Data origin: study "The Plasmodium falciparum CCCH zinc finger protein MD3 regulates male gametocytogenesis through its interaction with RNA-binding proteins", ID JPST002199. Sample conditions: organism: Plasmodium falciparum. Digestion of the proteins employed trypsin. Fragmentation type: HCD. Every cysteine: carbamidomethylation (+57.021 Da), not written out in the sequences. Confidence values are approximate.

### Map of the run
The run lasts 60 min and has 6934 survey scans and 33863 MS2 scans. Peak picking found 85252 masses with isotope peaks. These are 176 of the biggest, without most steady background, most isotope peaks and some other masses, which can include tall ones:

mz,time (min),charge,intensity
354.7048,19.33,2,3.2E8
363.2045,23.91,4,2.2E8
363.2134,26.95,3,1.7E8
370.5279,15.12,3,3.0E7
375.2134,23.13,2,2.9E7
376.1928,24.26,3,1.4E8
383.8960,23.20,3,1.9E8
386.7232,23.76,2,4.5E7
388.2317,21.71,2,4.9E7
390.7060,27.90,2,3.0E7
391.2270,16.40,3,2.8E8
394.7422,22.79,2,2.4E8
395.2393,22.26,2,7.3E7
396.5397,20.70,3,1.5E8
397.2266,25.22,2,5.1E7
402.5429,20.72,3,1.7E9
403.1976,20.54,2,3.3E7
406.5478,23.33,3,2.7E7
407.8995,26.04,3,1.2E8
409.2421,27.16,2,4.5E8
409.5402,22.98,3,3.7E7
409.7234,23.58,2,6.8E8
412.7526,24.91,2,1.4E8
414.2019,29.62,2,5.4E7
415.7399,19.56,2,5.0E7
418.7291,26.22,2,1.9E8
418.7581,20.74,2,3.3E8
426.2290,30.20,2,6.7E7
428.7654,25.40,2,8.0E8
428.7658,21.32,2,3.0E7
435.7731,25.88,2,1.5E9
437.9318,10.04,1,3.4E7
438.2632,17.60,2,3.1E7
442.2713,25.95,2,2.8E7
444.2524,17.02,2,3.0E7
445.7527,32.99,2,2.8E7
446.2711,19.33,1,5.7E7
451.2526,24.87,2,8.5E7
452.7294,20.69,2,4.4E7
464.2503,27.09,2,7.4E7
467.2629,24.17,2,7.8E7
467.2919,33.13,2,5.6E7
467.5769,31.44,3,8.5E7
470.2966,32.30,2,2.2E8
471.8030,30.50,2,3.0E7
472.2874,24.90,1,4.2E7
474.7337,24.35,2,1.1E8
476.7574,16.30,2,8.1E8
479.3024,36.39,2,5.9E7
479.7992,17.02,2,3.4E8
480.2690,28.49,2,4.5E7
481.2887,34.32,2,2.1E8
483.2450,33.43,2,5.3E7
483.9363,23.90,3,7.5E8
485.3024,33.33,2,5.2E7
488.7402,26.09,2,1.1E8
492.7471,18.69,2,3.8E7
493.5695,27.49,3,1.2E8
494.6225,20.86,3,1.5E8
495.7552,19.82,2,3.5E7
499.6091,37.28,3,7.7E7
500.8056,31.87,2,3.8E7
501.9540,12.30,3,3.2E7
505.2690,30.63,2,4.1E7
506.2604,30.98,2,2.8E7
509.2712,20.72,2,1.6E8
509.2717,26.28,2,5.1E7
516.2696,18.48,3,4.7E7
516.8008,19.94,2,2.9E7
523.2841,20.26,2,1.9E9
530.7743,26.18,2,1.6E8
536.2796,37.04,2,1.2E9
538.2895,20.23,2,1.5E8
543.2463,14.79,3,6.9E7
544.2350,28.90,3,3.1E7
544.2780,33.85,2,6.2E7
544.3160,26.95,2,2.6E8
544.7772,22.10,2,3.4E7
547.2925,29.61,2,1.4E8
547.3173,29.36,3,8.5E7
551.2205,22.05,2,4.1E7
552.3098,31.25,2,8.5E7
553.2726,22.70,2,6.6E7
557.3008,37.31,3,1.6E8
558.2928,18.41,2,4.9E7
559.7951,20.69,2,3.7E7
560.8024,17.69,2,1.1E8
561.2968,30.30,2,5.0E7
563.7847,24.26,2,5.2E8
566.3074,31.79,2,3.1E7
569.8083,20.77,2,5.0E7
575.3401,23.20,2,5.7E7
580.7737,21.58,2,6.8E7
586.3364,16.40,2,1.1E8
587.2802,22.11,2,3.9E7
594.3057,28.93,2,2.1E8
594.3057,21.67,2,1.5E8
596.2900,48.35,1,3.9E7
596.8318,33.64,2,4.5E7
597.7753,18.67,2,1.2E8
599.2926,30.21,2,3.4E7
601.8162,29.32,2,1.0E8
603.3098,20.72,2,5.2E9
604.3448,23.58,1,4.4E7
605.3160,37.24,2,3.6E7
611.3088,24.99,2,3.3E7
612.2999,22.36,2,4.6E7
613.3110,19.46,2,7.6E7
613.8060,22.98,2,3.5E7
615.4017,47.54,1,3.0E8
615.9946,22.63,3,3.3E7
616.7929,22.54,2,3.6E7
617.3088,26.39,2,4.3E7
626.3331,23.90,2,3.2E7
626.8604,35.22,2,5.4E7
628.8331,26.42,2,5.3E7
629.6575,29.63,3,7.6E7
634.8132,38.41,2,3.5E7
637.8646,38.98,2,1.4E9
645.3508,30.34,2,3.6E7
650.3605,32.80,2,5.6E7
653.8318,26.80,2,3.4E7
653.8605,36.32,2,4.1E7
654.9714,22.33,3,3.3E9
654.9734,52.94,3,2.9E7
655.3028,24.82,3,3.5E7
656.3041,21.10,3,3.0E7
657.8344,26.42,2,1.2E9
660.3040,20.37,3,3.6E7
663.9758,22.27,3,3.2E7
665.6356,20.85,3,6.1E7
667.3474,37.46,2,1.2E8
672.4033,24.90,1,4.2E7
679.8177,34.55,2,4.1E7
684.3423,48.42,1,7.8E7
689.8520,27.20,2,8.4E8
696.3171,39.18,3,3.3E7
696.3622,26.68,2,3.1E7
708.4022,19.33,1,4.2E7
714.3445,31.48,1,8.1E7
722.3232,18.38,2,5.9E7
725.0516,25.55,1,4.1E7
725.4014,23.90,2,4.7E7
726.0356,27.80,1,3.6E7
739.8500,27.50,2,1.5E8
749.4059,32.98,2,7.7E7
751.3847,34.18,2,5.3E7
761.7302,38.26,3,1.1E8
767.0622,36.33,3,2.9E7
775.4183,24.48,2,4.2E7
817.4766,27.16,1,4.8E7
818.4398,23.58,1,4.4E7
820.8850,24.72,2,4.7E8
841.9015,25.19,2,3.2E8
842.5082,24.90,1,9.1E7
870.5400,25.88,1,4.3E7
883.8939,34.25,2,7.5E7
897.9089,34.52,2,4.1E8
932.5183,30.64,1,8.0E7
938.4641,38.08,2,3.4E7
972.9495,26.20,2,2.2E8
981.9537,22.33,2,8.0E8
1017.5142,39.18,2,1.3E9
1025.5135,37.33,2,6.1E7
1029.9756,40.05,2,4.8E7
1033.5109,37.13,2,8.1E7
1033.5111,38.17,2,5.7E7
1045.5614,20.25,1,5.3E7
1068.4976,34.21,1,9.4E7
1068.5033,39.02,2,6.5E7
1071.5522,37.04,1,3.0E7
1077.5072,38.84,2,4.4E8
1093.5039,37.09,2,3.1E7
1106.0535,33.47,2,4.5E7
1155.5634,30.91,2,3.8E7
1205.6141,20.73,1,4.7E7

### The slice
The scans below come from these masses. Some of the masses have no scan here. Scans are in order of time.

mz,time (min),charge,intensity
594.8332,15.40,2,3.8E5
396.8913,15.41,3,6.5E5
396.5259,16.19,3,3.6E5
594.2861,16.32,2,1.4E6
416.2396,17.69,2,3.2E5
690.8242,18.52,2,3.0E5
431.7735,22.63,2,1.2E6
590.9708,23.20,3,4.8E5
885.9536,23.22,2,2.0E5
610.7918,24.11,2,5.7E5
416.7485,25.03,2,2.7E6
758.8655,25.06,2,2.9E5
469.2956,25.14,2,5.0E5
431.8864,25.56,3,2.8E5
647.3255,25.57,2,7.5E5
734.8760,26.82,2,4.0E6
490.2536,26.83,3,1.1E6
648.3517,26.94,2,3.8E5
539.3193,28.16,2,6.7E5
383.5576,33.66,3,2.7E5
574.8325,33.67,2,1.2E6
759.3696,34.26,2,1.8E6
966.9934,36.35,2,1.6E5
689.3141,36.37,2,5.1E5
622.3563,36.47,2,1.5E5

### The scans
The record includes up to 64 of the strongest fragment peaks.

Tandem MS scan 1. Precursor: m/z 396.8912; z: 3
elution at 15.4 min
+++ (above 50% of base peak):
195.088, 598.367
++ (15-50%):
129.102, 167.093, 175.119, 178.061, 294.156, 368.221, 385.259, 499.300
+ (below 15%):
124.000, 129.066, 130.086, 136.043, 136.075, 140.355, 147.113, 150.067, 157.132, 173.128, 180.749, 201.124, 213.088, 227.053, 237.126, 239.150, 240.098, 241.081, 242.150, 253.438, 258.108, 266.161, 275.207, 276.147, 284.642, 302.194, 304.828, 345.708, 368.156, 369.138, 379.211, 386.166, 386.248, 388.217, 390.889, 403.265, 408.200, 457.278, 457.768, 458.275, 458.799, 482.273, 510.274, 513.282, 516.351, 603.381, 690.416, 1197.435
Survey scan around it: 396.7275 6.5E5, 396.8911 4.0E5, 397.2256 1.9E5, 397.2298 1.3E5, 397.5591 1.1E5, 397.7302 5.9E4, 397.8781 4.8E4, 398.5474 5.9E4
Marked peaks: y(1)-H2O at 129.10 | y(1)-NH3 at 130.09 | y(1) at 147.11 | b(2)-H2O at 240.10 | b(2)-NH3 at 241.08 | b(2) at 258.11 | y(2) at 275.21 | y(5)++ at 302.19 | y(6)++ at 345.71 | b(3)-H2O at 368.16 | b(3)-NH3 at 369.14 | b(3) at 386.17 | prec-H2O+++ at 390.89 | y(3) at 403.27 | y(8)-H2O++ at 457.28 | y(8)-NH3++ at 457.77 | y(4) at 516.35 | y(5) at 603.38 | y(6) at 690.42
Proposed sequence: QEQLSSIQKK
Posterior probability: 99%

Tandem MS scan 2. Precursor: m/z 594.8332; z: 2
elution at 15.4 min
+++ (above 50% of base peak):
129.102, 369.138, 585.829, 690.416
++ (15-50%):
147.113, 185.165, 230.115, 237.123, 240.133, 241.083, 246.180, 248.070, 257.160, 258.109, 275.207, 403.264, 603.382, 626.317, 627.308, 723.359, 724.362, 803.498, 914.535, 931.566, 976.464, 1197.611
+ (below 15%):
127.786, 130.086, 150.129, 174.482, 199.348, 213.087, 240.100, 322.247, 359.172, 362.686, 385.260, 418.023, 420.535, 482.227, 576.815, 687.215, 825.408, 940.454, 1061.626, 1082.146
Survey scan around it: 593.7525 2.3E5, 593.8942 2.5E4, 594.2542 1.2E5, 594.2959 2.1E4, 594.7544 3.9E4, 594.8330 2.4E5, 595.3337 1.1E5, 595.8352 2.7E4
Same neutral mass as scan 1, at another charge and at about the same time. Shared peaks include that scan's b(2), y(1), y(2), y(3), y(5) and y(6).
Marked peaks: y(1)-H2O at 129.10 | y(1)-NH3 at 130.09 | y(1) at 147.11 | a(2) at 230.12 | b(2)-H2O at 240.10 | b(2)-NH3 at 241.08 | internal QK at 257.16 | b(2) at 258.11 | y(2) at 275.21 | b(3)-NH3 at 369.14 | y(3) at 403.26 | b(4)-NH3 at 482.23 | prec-H2O++ at 585.83 | y(5) at 603.38 | y(6) at 690.42 | y(7) at 803.50 | y(8)-NH3 at 914.54 | y(8) at 931.57
Proposed sequence: QEQLSSIQKK
Posterior probability: 99%

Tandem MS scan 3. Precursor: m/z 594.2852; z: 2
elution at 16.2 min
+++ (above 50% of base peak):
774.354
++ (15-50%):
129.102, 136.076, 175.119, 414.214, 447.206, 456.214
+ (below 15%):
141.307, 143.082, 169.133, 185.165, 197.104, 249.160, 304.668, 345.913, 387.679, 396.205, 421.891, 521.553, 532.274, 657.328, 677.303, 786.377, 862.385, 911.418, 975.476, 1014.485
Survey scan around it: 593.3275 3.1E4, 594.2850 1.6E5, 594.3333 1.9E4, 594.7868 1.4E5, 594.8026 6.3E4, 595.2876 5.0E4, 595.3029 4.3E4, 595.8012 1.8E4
Marked peaks: imm(Y) at 136.08 | y(1) at 175.12 | a(2) at 249.16 | y(6)++ at 387.68 | b(3)-H2O at 396.21 | b(3) at 414.21 | y(7)-H2O++ at 447.21 | y(7)++ at 456.21 | y(5) at 677.30 | y(6) at 774.35 | y(7) at 911.42
Proposed sequence: YIHPVENCR
Posterior probability: 98%
Likely co-fragmented peptide: GRLSQDEIDR [z=2] - y(4) at 532.27 | b(6) at 657.33 | b(7) at 786.38 | y(7) at 862.39 | y(8) at 975.48 | b(9) at 1014.49

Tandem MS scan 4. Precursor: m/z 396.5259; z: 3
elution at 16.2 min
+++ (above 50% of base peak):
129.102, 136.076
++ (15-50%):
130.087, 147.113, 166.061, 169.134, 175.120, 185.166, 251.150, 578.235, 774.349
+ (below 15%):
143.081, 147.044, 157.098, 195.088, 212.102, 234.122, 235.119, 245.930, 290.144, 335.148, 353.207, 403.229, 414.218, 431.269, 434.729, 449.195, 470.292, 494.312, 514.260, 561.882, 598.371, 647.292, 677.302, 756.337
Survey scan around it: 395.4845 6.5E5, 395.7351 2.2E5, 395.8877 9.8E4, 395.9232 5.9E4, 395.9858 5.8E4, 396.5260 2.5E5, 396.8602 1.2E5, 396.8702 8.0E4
Same neutral mass as scan 3, at another charge and at about the same time. Recurring here: that scan's b(3), y(1), y(5) and y(6).
Marked peaks: imm(Y) at 136.08 | y(1) at 175.12 | y(2) at 335.15 | b(3) at 414.22 | y(3) at 449.20 | y(4) at 578.24 | y(5) at 677.30 | y(6)-H2O at 756.34 | y(6) at 774.35
Proposed sequence: YIHPVENCR
Posterior probability: 99%

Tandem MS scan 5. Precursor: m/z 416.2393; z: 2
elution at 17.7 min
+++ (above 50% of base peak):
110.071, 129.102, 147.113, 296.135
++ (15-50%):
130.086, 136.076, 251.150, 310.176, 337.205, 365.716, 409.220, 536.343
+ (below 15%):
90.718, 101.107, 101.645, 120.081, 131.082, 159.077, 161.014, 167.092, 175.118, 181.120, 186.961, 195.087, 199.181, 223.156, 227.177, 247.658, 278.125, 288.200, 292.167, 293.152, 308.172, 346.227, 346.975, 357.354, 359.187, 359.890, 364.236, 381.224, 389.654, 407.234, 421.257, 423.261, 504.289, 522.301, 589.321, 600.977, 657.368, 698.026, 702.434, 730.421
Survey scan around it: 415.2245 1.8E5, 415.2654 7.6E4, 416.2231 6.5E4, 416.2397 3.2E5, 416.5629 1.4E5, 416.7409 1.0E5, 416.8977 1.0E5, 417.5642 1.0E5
Marked peaks: imm(K) at 101.11 | imm(H) at 110.07 | y(1)-H2O at 129.10 | y(1)-NH3 at 130.09 | internal GT-CO at 131.08 | imm(Y) at 136.08 | y(1) at 147.11 | internal GT at 159.08 | internal HG-CO at 167.09 | internal HG at 195.09 | a(2) at 223.16 | b(2) at 251.15 | internal HGT-H2O at 278.13 | y(2)-H2O at 292.17 | y(2)-NH3 at 293.15 | internal HGT at 296.14 | b(3) at 308.17 | y(2) at 310.18 | a(4) at 381.22 | prec-H2O++ at 407.23 | b(4) at 409.22 | y(3) at 423.26 | b(5)-H2O at 504.29 | b(5) at 522.30
Proposed sequence: LHGTLYK
Posterior probability: 50%
Lower-ranked matches: LHGTIYK 50%
These differ only by I and L, which have the same mass.

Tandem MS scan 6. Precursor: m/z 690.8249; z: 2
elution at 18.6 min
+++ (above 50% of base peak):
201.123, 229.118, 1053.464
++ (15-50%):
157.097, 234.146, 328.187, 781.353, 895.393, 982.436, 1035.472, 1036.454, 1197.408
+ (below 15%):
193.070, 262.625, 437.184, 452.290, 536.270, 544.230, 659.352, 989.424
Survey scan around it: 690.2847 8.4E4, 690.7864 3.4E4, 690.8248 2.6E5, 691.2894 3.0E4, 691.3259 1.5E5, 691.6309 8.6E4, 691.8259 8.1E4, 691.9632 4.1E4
Marked peaks: a(2) at 201.12 | b(2) at 229.12 | y(2) at 234.15 | b(3) at 328.19 | y(5) at 536.27 | y(7) at 781.35 | y(8) at 895.39 | y(9) at 982.44 | y(10)-NH3 at 1036.45 | y(10) at 1053.46
Proposed sequence: DIVASNNMSNTSK
Posterior probability: 99%

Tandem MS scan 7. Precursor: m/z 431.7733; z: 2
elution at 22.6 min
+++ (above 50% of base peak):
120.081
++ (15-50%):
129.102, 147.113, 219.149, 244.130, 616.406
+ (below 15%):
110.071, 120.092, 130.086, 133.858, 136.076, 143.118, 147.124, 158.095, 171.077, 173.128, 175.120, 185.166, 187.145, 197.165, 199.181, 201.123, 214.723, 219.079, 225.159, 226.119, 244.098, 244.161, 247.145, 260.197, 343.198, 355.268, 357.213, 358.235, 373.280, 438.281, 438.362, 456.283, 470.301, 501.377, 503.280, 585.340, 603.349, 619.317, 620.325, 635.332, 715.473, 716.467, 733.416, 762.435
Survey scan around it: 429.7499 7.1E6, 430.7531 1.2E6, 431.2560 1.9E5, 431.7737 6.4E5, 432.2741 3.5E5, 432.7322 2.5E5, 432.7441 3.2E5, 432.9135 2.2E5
Marked peaks: imm(F) at 120.08 | y(1)-H2O at 129.10 | y(1)-NH3 at 130.09 | y(1) at 147.11 | a(2) at 219.15 | internal DK at 244.13 | b(2) at 247.15 | y(2) at 260.20 | internal VDK at 343.20 | y(3)-H2O at 355.27 | internal DKI at 357.21 | y(6)++ at 358.24 | y(3) at 373.28 | internal VDKI at 456.28 | internal DKII at 470.30 | y(4) at 501.38 | b(5)-H2O at 585.34 | b(5) at 603.35 | y(5) at 616.41 | y(6) at 715.47
Proposed sequence: FVDKIIK
Posterior probability: 99%

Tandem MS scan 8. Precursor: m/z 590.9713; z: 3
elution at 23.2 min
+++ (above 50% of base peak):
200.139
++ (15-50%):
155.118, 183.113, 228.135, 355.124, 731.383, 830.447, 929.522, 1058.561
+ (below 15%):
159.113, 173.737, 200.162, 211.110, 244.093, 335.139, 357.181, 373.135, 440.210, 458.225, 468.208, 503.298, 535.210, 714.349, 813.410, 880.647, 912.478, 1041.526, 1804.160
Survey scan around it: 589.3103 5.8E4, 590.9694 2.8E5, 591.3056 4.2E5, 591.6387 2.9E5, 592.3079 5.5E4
Marked peaks: a(2) at 200.14 | b(2)-NH3 at 211.11 | b(2) at 228.14 | internal EN at 244.09 | internal EEN-H2O at 355.12 | b(3) at 357.18 | internal EEN at 373.14 | b(4)-H2O at 468.21 | y(4) at 503.30 | y(6)-NH3 at 714.35 | y(6) at 731.38 | y(7)-NH3 at 813.41 | y(7) at 830.45 | y(8)-NH3 at 912.48 | y(8) at 929.52 | y(9)-NH3 at 1041.53 | y(9) at 1058.56
Proposed sequence: NIEENIEVVNNNNKK
Posterior probability: 99%

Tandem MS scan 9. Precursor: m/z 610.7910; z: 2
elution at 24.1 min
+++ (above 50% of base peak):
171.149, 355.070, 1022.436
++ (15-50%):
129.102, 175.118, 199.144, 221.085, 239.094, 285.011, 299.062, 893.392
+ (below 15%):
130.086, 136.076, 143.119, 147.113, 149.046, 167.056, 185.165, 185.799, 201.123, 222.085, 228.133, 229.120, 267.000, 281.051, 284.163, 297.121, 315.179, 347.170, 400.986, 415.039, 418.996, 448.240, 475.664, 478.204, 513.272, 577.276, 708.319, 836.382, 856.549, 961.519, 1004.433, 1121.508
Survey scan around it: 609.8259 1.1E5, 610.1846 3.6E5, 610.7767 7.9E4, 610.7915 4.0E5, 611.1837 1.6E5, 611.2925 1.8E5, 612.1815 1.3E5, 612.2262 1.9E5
Marked peaks: a(2) at 171.15 | y(1) at 175.12 | b(2) at 199.14 | internal VE-CO at 201.12 | internal VE at 229.12 | y(3) at 347.17 | y(4) at 478.20 | b(6) at 513.27 | y(5) at 577.28 | y(6) at 708.32 | y(8) at 836.38 | y(9) at 893.39 | y(10)-H2O at 1004.43 | y(10) at 1022.44 | y(11) at 1121.51
Proposed sequence: VVEGGAMVMGDR
Posterior probability: 99%

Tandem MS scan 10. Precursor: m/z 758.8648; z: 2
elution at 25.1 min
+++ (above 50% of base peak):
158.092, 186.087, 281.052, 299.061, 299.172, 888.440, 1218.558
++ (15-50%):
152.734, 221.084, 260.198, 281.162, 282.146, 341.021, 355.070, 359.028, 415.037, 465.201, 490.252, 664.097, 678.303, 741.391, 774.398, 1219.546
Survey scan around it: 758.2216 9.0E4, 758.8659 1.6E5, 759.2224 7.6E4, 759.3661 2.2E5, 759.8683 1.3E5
Marked peaks: a(2) at 158.09 | b(2) at 186.09 | y(2) at 260.20 | b(3)-H2O at 281.16 | b(3)-NH3 at 282.15 | b(3) at 299.17 | y(4) at 490.25 | y(7) at 774.40 | y(8) at 888.44 | y(11) at 1218.56
Proposed sequence: NALSNENGNLDDLK
Posterior probability: 90%

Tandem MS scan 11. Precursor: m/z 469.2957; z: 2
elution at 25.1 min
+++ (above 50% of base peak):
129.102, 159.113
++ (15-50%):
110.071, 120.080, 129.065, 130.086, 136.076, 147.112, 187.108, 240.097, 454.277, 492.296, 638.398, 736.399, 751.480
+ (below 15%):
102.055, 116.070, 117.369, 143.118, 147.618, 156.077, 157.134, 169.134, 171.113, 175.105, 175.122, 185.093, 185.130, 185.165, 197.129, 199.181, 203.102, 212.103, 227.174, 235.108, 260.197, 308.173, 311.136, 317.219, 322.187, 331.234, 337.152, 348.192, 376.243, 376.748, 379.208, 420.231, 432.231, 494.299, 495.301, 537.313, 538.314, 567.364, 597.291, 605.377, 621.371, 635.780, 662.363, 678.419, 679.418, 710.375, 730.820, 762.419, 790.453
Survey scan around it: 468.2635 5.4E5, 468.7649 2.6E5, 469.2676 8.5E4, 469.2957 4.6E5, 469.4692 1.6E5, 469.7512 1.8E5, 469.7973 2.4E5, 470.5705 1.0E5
Marked peaks: imm(H) at 110.07 | y(1)-H2O at 129.10 | y(1)-NH3 at 130.09 | internal GI-CO at 143.12 | y(1) at 147.11 | internal IA-CO at 157.13 | a(2) at 159.11 | internal GI at 171.11 | internal IA at 185.13 | b(2) at 187.11 | y(2) at 260.20 | internal IHG at 308.17 | y(3) at 317.22 | internal AIH at 322.19 | y(7)++ at 376.24 | internal AIHG at 379.21 | y(4) at 454.28 | y(5) at 567.36 | b(6) at 621.37 | y(6) at 638.40 | y(7) at 751.48
Proposed sequence: SVIAIHGIK
Posterior probability: 99%

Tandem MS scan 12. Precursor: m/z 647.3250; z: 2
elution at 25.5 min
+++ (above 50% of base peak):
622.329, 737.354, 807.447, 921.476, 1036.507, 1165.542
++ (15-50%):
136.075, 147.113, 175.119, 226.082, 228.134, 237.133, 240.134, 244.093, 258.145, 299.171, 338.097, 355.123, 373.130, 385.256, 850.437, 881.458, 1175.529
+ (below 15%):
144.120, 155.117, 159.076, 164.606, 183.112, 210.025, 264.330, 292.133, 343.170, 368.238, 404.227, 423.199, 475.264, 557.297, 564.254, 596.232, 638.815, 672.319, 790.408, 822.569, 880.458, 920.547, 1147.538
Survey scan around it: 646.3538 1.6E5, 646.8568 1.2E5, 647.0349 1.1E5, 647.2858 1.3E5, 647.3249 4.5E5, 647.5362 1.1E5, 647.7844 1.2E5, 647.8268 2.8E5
Marked peaks: y(1) at 175.12 | b(2)-H2O at 240.13 | b(2) at 258.15 | y(4) at 475.26 | b(5) at 557.30 | y(5) at 622.33 | prec-NH3++ at 638.82 | b(6) at 672.32 | y(6) at 737.35 | y(7) at 850.44 | y(8) at 921.48 | y(9) at 1036.51 | y(10)-H2O at 1147.54 | y(10) at 1165.54
Proposed sequence: KEDALDFSNVR
Posterior probability: 99%

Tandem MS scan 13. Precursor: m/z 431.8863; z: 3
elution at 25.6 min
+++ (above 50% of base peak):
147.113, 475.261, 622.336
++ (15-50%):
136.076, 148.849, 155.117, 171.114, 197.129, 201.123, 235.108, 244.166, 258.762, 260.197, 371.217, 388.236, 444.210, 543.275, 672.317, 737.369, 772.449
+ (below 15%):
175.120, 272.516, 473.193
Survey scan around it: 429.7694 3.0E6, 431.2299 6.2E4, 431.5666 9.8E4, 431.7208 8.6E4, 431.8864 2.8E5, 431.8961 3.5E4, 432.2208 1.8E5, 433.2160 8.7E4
Same neutral mass as scan 12, at another charge and at about the same time. Recurring here: that scan's b(6), y(1), y(4), y(5) and y(6).
Marked peaks: y(1) at 175.12 | internal FS at 235.11 | y(3) at 388.24 | b(4) at 444.21 | y(4) at 475.26 | y(5) at 622.34 | b(6) at 672.32 | y(6) at 737.37
Proposed sequence: KEDALDFSNVR
Posterior probability: 99%

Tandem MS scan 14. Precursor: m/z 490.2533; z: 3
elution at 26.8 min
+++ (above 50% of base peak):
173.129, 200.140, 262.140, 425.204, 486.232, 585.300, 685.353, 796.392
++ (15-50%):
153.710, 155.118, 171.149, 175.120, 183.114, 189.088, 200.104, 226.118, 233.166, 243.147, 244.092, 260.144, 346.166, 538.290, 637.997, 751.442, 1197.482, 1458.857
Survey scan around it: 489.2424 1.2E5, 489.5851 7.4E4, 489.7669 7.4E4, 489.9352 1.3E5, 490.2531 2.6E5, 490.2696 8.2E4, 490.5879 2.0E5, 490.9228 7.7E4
Marked peaks: internal AQ at 200.10 | b(2)-NH3 at 226.12 | b(2) at 243.15 | internal DQ at 244.09 | y(2) at 262.14 | y(3) at 425.20 | b(4) at 486.23 | y(4) at 538.29 | b(5) at 585.30 | y(5) at 685.35 | y(6)-NH3 at 796.39
Proposed sequence: NKDQVAQFIYDK
Posterior probability: 99%

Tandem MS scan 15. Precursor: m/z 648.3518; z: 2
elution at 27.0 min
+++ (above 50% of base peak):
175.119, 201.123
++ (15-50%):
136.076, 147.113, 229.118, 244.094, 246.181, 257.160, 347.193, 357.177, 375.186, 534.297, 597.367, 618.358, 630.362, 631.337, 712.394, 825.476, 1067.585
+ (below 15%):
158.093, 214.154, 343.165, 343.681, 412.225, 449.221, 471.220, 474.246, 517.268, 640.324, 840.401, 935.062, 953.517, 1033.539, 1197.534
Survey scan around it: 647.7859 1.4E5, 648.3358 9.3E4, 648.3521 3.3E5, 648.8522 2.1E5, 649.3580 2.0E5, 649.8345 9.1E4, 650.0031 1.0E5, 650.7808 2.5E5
Marked peaks: y(1) at 147.11 | a(2) at 201.12 | b(2) at 229.12 | y(2) at 246.18 | b(3) at 343.17 | internal QID at 357.18 | b(4) at 471.22 | y(9)++ at 534.30 | y(5) at 597.37 | y(6) at 712.39 | y(7) at 825.48 | y(9) at 1067.59
Proposed sequence: DLNQIDHTIVK
Posterior probability: 99%

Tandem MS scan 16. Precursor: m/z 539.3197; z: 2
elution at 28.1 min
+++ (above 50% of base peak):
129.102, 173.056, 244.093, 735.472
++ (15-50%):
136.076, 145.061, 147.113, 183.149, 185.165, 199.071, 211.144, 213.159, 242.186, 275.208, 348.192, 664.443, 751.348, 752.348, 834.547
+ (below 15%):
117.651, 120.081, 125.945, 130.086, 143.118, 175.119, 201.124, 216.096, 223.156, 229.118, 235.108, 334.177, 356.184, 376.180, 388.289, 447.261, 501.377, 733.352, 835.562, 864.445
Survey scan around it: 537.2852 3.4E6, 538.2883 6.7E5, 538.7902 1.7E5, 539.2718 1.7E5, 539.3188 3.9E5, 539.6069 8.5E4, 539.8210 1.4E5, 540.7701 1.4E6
Marked peaks: y(1)-H2O at 129.10 | y(1)-NH3 at 130.09 | imm(Y) at 136.08 | a(2) at 145.06 | y(1) at 147.11 | b(2) at 173.06 | a(3) at 216.10 | internal AY at 235.11 | internal LK at 242.19 | b(3) at 244.09 | y(2) at 275.21 | internal VAY at 334.18 | internal AYL at 348.19 | y(3) at 388.29 | internal VAYL at 447.26 | y(4) at 501.38 | y(5) at 664.44 | y(6) at 735.47 | y(7) at 834.55
Proposed sequence: DGAVAYLLKK
Posterior probability: 99%

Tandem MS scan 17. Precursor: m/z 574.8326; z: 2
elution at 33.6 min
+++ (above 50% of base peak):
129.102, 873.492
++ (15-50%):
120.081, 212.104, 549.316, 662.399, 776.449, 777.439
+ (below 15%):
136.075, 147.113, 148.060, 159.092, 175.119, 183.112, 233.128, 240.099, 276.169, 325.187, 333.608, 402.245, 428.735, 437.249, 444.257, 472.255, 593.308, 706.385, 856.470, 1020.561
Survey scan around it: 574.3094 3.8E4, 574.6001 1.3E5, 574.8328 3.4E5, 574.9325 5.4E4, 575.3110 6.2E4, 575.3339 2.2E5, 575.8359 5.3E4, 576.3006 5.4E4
Marked peaks: imm(F) at 120.08 | y(1) at 175.12 | internal PN at 212.10 | b(2) at 276.17 | internal PNL at 325.19 | y(3) at 402.25 | y(7)-NH3++ at 428.74 | y(7)++ at 437.25 | internal FPNL at 472.26 | y(4) at 549.32 | y(5) at 662.40 | y(6) at 776.45 | y(7)-NH3 at 856.47 | y(7) at 873.49 | y(8) at 1020.56
Proposed sequence: KFPNLFINR
Posterior probability: 99%

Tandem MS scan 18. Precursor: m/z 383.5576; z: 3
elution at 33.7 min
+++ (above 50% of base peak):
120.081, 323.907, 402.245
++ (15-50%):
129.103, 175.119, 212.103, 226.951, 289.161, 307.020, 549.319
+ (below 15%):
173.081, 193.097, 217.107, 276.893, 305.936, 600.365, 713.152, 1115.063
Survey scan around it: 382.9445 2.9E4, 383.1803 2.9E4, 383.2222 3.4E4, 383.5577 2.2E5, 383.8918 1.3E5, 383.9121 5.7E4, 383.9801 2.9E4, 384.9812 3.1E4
Same neutral mass as scan 17, at another charge and at about the same time. Shared peaks include that scan's y(1), y(3) and y(4).
Marked peaks: imm(F) at 120.08 | y(1) at 175.12 | internal PN at 212.10 | y(2) at 289.16 | y(3) at 402.25 | y(4) at 549.32
Proposed sequence: KFPNLFINR
Posterior probability: 99%

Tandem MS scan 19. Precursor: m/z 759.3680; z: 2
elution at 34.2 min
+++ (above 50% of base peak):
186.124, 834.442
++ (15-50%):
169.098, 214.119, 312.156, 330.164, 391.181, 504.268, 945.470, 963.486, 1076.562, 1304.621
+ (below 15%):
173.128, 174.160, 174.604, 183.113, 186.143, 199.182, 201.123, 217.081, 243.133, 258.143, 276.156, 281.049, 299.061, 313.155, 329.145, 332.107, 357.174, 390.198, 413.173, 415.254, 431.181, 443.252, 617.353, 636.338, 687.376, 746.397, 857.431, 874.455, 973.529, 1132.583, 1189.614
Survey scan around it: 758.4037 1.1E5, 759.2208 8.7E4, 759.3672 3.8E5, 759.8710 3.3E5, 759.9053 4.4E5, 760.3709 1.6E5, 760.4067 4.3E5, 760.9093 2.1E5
Marked peaks: a(2) at 186.12 | b(2) at 214.12 | internal SE at 217.08 | internal EI at 243.13 | y(2)-H2O at 258.14 | y(2) at 276.16 | b(3) at 329.15 | internal DSE at 332.11 | y(3) at 391.18 | internal VDSE at 431.18 | y(4) at 504.27 | y(5) at 617.35 | y(6) at 746.40 | y(7)-NH3 at 857.43 | y(7) at 874.46 | y(8) at 973.53 | y(10) at 1189.61 | y(11) at 1304.62
Proposed sequence: NVDSEVQEIIDEK
Posterior probability: 99%
Likely co-fragmented peptide: ISEIIEPTFVNEK [z=2] - b(2) at 201.12 | b(3) at 330.16 | y(3) at 390.20 | b(4) at 443.25 | y(5) at 636.34 | y(7) at 834.44 | y(8) at 963.49 | y(9) at 1076.56

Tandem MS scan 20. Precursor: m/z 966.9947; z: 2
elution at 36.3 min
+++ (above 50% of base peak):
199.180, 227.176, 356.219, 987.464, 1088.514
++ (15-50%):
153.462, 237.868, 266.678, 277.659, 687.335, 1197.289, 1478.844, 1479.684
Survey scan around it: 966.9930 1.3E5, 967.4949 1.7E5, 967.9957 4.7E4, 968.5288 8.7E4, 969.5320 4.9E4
Marked peaks: a(2) at 199.18 | b(2) at 227.18 | b(3) at 356.22 | y(8) at 987.46 | y(9) at 1088.51
Proposed sequence: LLEVYNLTPEEENELK
Posterior probability: 90%

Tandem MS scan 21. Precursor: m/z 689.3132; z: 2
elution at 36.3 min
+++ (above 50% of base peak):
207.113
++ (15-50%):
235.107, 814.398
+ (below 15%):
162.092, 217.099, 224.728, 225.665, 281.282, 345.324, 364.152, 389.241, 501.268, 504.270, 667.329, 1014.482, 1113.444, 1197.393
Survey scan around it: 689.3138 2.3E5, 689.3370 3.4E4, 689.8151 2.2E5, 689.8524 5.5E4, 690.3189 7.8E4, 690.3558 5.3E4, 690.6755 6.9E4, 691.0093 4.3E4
Marked peaks: a(2) at 207.11 | b(2)-H2O at 217.10 | b(2) at 235.11 | b(3) at 364.15 | y(3) at 389.24 | y(4) at 504.27 | y(5) at 667.33 | y(6) at 814.40 | y(8) at 1014.48
Proposed sequence: SFEEAFYDLEK
Posterior probability: 99%

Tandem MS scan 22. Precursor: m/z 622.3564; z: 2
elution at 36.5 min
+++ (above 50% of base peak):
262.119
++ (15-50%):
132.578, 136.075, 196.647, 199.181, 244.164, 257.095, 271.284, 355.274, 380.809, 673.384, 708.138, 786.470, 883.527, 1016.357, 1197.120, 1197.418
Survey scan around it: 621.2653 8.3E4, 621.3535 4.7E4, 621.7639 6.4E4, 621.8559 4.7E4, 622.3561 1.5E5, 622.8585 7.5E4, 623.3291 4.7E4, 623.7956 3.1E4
Marked peaks: b(2) at 262.12 | y(6) at 673.38 | y(7) at 786.47 | y(8) at 883.53
Proposed sequence: FNVPIENGIIK
Posterior probability: 90%

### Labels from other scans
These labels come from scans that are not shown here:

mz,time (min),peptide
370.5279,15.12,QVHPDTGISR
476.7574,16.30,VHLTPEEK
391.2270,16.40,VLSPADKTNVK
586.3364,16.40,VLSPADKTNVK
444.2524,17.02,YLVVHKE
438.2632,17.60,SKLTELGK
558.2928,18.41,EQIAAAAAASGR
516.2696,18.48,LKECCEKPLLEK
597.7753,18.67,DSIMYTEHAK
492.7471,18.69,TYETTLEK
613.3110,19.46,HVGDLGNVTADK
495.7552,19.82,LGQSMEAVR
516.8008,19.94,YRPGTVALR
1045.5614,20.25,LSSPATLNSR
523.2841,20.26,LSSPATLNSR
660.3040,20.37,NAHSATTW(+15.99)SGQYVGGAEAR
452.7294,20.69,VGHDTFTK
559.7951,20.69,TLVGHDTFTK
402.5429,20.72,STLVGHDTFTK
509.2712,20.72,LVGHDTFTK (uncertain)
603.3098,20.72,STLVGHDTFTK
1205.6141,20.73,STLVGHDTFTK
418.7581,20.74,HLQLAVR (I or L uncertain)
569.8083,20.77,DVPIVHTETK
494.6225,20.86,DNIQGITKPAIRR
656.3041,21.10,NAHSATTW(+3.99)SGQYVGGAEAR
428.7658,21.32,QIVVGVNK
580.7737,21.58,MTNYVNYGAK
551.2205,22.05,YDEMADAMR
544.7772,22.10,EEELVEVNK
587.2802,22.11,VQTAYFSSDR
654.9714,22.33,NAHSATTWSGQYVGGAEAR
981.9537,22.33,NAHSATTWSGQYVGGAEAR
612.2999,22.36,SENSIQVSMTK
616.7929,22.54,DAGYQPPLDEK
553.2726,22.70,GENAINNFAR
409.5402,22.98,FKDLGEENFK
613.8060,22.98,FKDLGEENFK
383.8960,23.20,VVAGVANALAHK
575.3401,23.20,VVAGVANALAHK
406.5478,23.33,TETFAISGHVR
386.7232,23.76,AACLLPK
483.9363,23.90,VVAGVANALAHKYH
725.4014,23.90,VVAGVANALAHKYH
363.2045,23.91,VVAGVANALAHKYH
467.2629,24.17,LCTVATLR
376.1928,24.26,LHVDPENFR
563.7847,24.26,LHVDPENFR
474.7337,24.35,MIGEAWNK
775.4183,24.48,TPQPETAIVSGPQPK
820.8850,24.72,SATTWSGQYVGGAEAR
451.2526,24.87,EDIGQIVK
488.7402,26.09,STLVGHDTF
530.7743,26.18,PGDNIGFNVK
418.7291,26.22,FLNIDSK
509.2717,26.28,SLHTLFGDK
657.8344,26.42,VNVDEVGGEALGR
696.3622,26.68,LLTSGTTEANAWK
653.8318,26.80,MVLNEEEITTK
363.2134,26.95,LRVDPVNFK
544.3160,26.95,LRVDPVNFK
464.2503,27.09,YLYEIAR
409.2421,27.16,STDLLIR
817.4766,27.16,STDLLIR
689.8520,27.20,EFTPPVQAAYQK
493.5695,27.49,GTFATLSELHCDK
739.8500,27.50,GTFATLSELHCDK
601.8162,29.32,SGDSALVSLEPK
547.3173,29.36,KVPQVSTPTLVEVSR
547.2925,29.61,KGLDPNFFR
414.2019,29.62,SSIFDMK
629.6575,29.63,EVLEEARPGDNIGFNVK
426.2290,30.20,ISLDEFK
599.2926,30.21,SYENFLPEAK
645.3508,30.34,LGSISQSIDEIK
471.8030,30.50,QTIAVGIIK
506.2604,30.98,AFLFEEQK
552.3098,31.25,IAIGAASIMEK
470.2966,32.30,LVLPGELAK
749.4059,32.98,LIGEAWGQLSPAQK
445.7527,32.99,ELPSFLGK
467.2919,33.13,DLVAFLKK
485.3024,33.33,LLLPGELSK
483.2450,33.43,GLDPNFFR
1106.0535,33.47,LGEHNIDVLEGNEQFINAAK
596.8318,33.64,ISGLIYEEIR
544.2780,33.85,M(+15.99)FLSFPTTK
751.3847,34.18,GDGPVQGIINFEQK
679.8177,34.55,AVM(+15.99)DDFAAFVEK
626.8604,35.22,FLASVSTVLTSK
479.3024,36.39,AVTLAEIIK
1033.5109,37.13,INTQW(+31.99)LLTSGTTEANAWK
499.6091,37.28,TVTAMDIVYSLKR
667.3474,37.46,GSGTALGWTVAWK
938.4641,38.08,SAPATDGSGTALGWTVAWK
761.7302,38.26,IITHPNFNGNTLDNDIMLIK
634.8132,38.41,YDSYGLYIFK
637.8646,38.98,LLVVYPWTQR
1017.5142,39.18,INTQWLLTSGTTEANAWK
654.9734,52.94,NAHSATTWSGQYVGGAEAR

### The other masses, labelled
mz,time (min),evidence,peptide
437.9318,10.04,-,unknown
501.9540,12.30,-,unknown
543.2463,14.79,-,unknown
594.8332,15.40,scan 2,QEQLSSIQKK
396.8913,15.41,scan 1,QEQLSSIQKK
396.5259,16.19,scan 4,YIHPVENCR
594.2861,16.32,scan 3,YIHPVENCR
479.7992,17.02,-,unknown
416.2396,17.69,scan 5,LHGTLYK (I or L uncertain)
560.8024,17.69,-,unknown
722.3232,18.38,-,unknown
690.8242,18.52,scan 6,DIVASNNMSNTSK
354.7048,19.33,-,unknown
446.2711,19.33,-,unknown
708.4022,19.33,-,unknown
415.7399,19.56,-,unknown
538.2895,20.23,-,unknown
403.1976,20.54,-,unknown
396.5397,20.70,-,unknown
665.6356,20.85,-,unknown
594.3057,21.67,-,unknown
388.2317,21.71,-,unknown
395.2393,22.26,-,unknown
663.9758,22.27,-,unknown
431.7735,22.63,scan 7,FVDKIIK
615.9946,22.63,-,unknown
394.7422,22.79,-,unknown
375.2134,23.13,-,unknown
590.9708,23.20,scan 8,NIEENIEVVNNNNKK
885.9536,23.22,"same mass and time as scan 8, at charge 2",NIEENIEVVNNNNKK
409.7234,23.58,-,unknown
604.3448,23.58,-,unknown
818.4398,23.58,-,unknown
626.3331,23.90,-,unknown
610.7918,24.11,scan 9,VVEGGAMVMGDR
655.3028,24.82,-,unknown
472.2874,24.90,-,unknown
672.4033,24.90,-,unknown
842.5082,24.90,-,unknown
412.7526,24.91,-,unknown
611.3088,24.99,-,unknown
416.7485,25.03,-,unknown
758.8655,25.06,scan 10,NALSNENGNLDDLK
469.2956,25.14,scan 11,SVIAIHGIK
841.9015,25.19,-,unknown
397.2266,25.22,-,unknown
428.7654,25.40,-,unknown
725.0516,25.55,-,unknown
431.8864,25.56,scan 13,KEDALDFSNVR
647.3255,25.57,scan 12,KEDALDFSNVR
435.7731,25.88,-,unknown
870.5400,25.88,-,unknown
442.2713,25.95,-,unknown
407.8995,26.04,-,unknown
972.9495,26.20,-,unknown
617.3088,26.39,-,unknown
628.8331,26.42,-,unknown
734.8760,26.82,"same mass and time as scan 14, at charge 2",NKDQVAQFIYDK
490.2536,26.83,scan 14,NKDQVAQFIYDK
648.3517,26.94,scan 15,DLNQIDHTIVK
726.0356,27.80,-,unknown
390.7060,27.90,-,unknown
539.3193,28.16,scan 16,DGAVAYLLKK
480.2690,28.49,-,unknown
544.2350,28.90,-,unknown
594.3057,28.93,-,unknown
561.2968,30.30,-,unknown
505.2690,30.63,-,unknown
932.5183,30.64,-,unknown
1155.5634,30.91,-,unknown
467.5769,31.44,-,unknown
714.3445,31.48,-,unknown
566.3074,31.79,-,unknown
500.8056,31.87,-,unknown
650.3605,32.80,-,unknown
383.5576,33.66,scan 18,KFPNLFINR
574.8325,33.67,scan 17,KFPNLFINR
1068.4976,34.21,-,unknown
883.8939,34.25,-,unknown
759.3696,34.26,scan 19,NVDSEVQEIIDEK
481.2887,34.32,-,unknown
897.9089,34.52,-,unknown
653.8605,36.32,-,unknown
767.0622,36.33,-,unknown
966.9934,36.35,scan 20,LLEVYNLTPEEENELK
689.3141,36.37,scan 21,SFEEAFYDLEK
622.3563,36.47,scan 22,FNVPIENGIIK
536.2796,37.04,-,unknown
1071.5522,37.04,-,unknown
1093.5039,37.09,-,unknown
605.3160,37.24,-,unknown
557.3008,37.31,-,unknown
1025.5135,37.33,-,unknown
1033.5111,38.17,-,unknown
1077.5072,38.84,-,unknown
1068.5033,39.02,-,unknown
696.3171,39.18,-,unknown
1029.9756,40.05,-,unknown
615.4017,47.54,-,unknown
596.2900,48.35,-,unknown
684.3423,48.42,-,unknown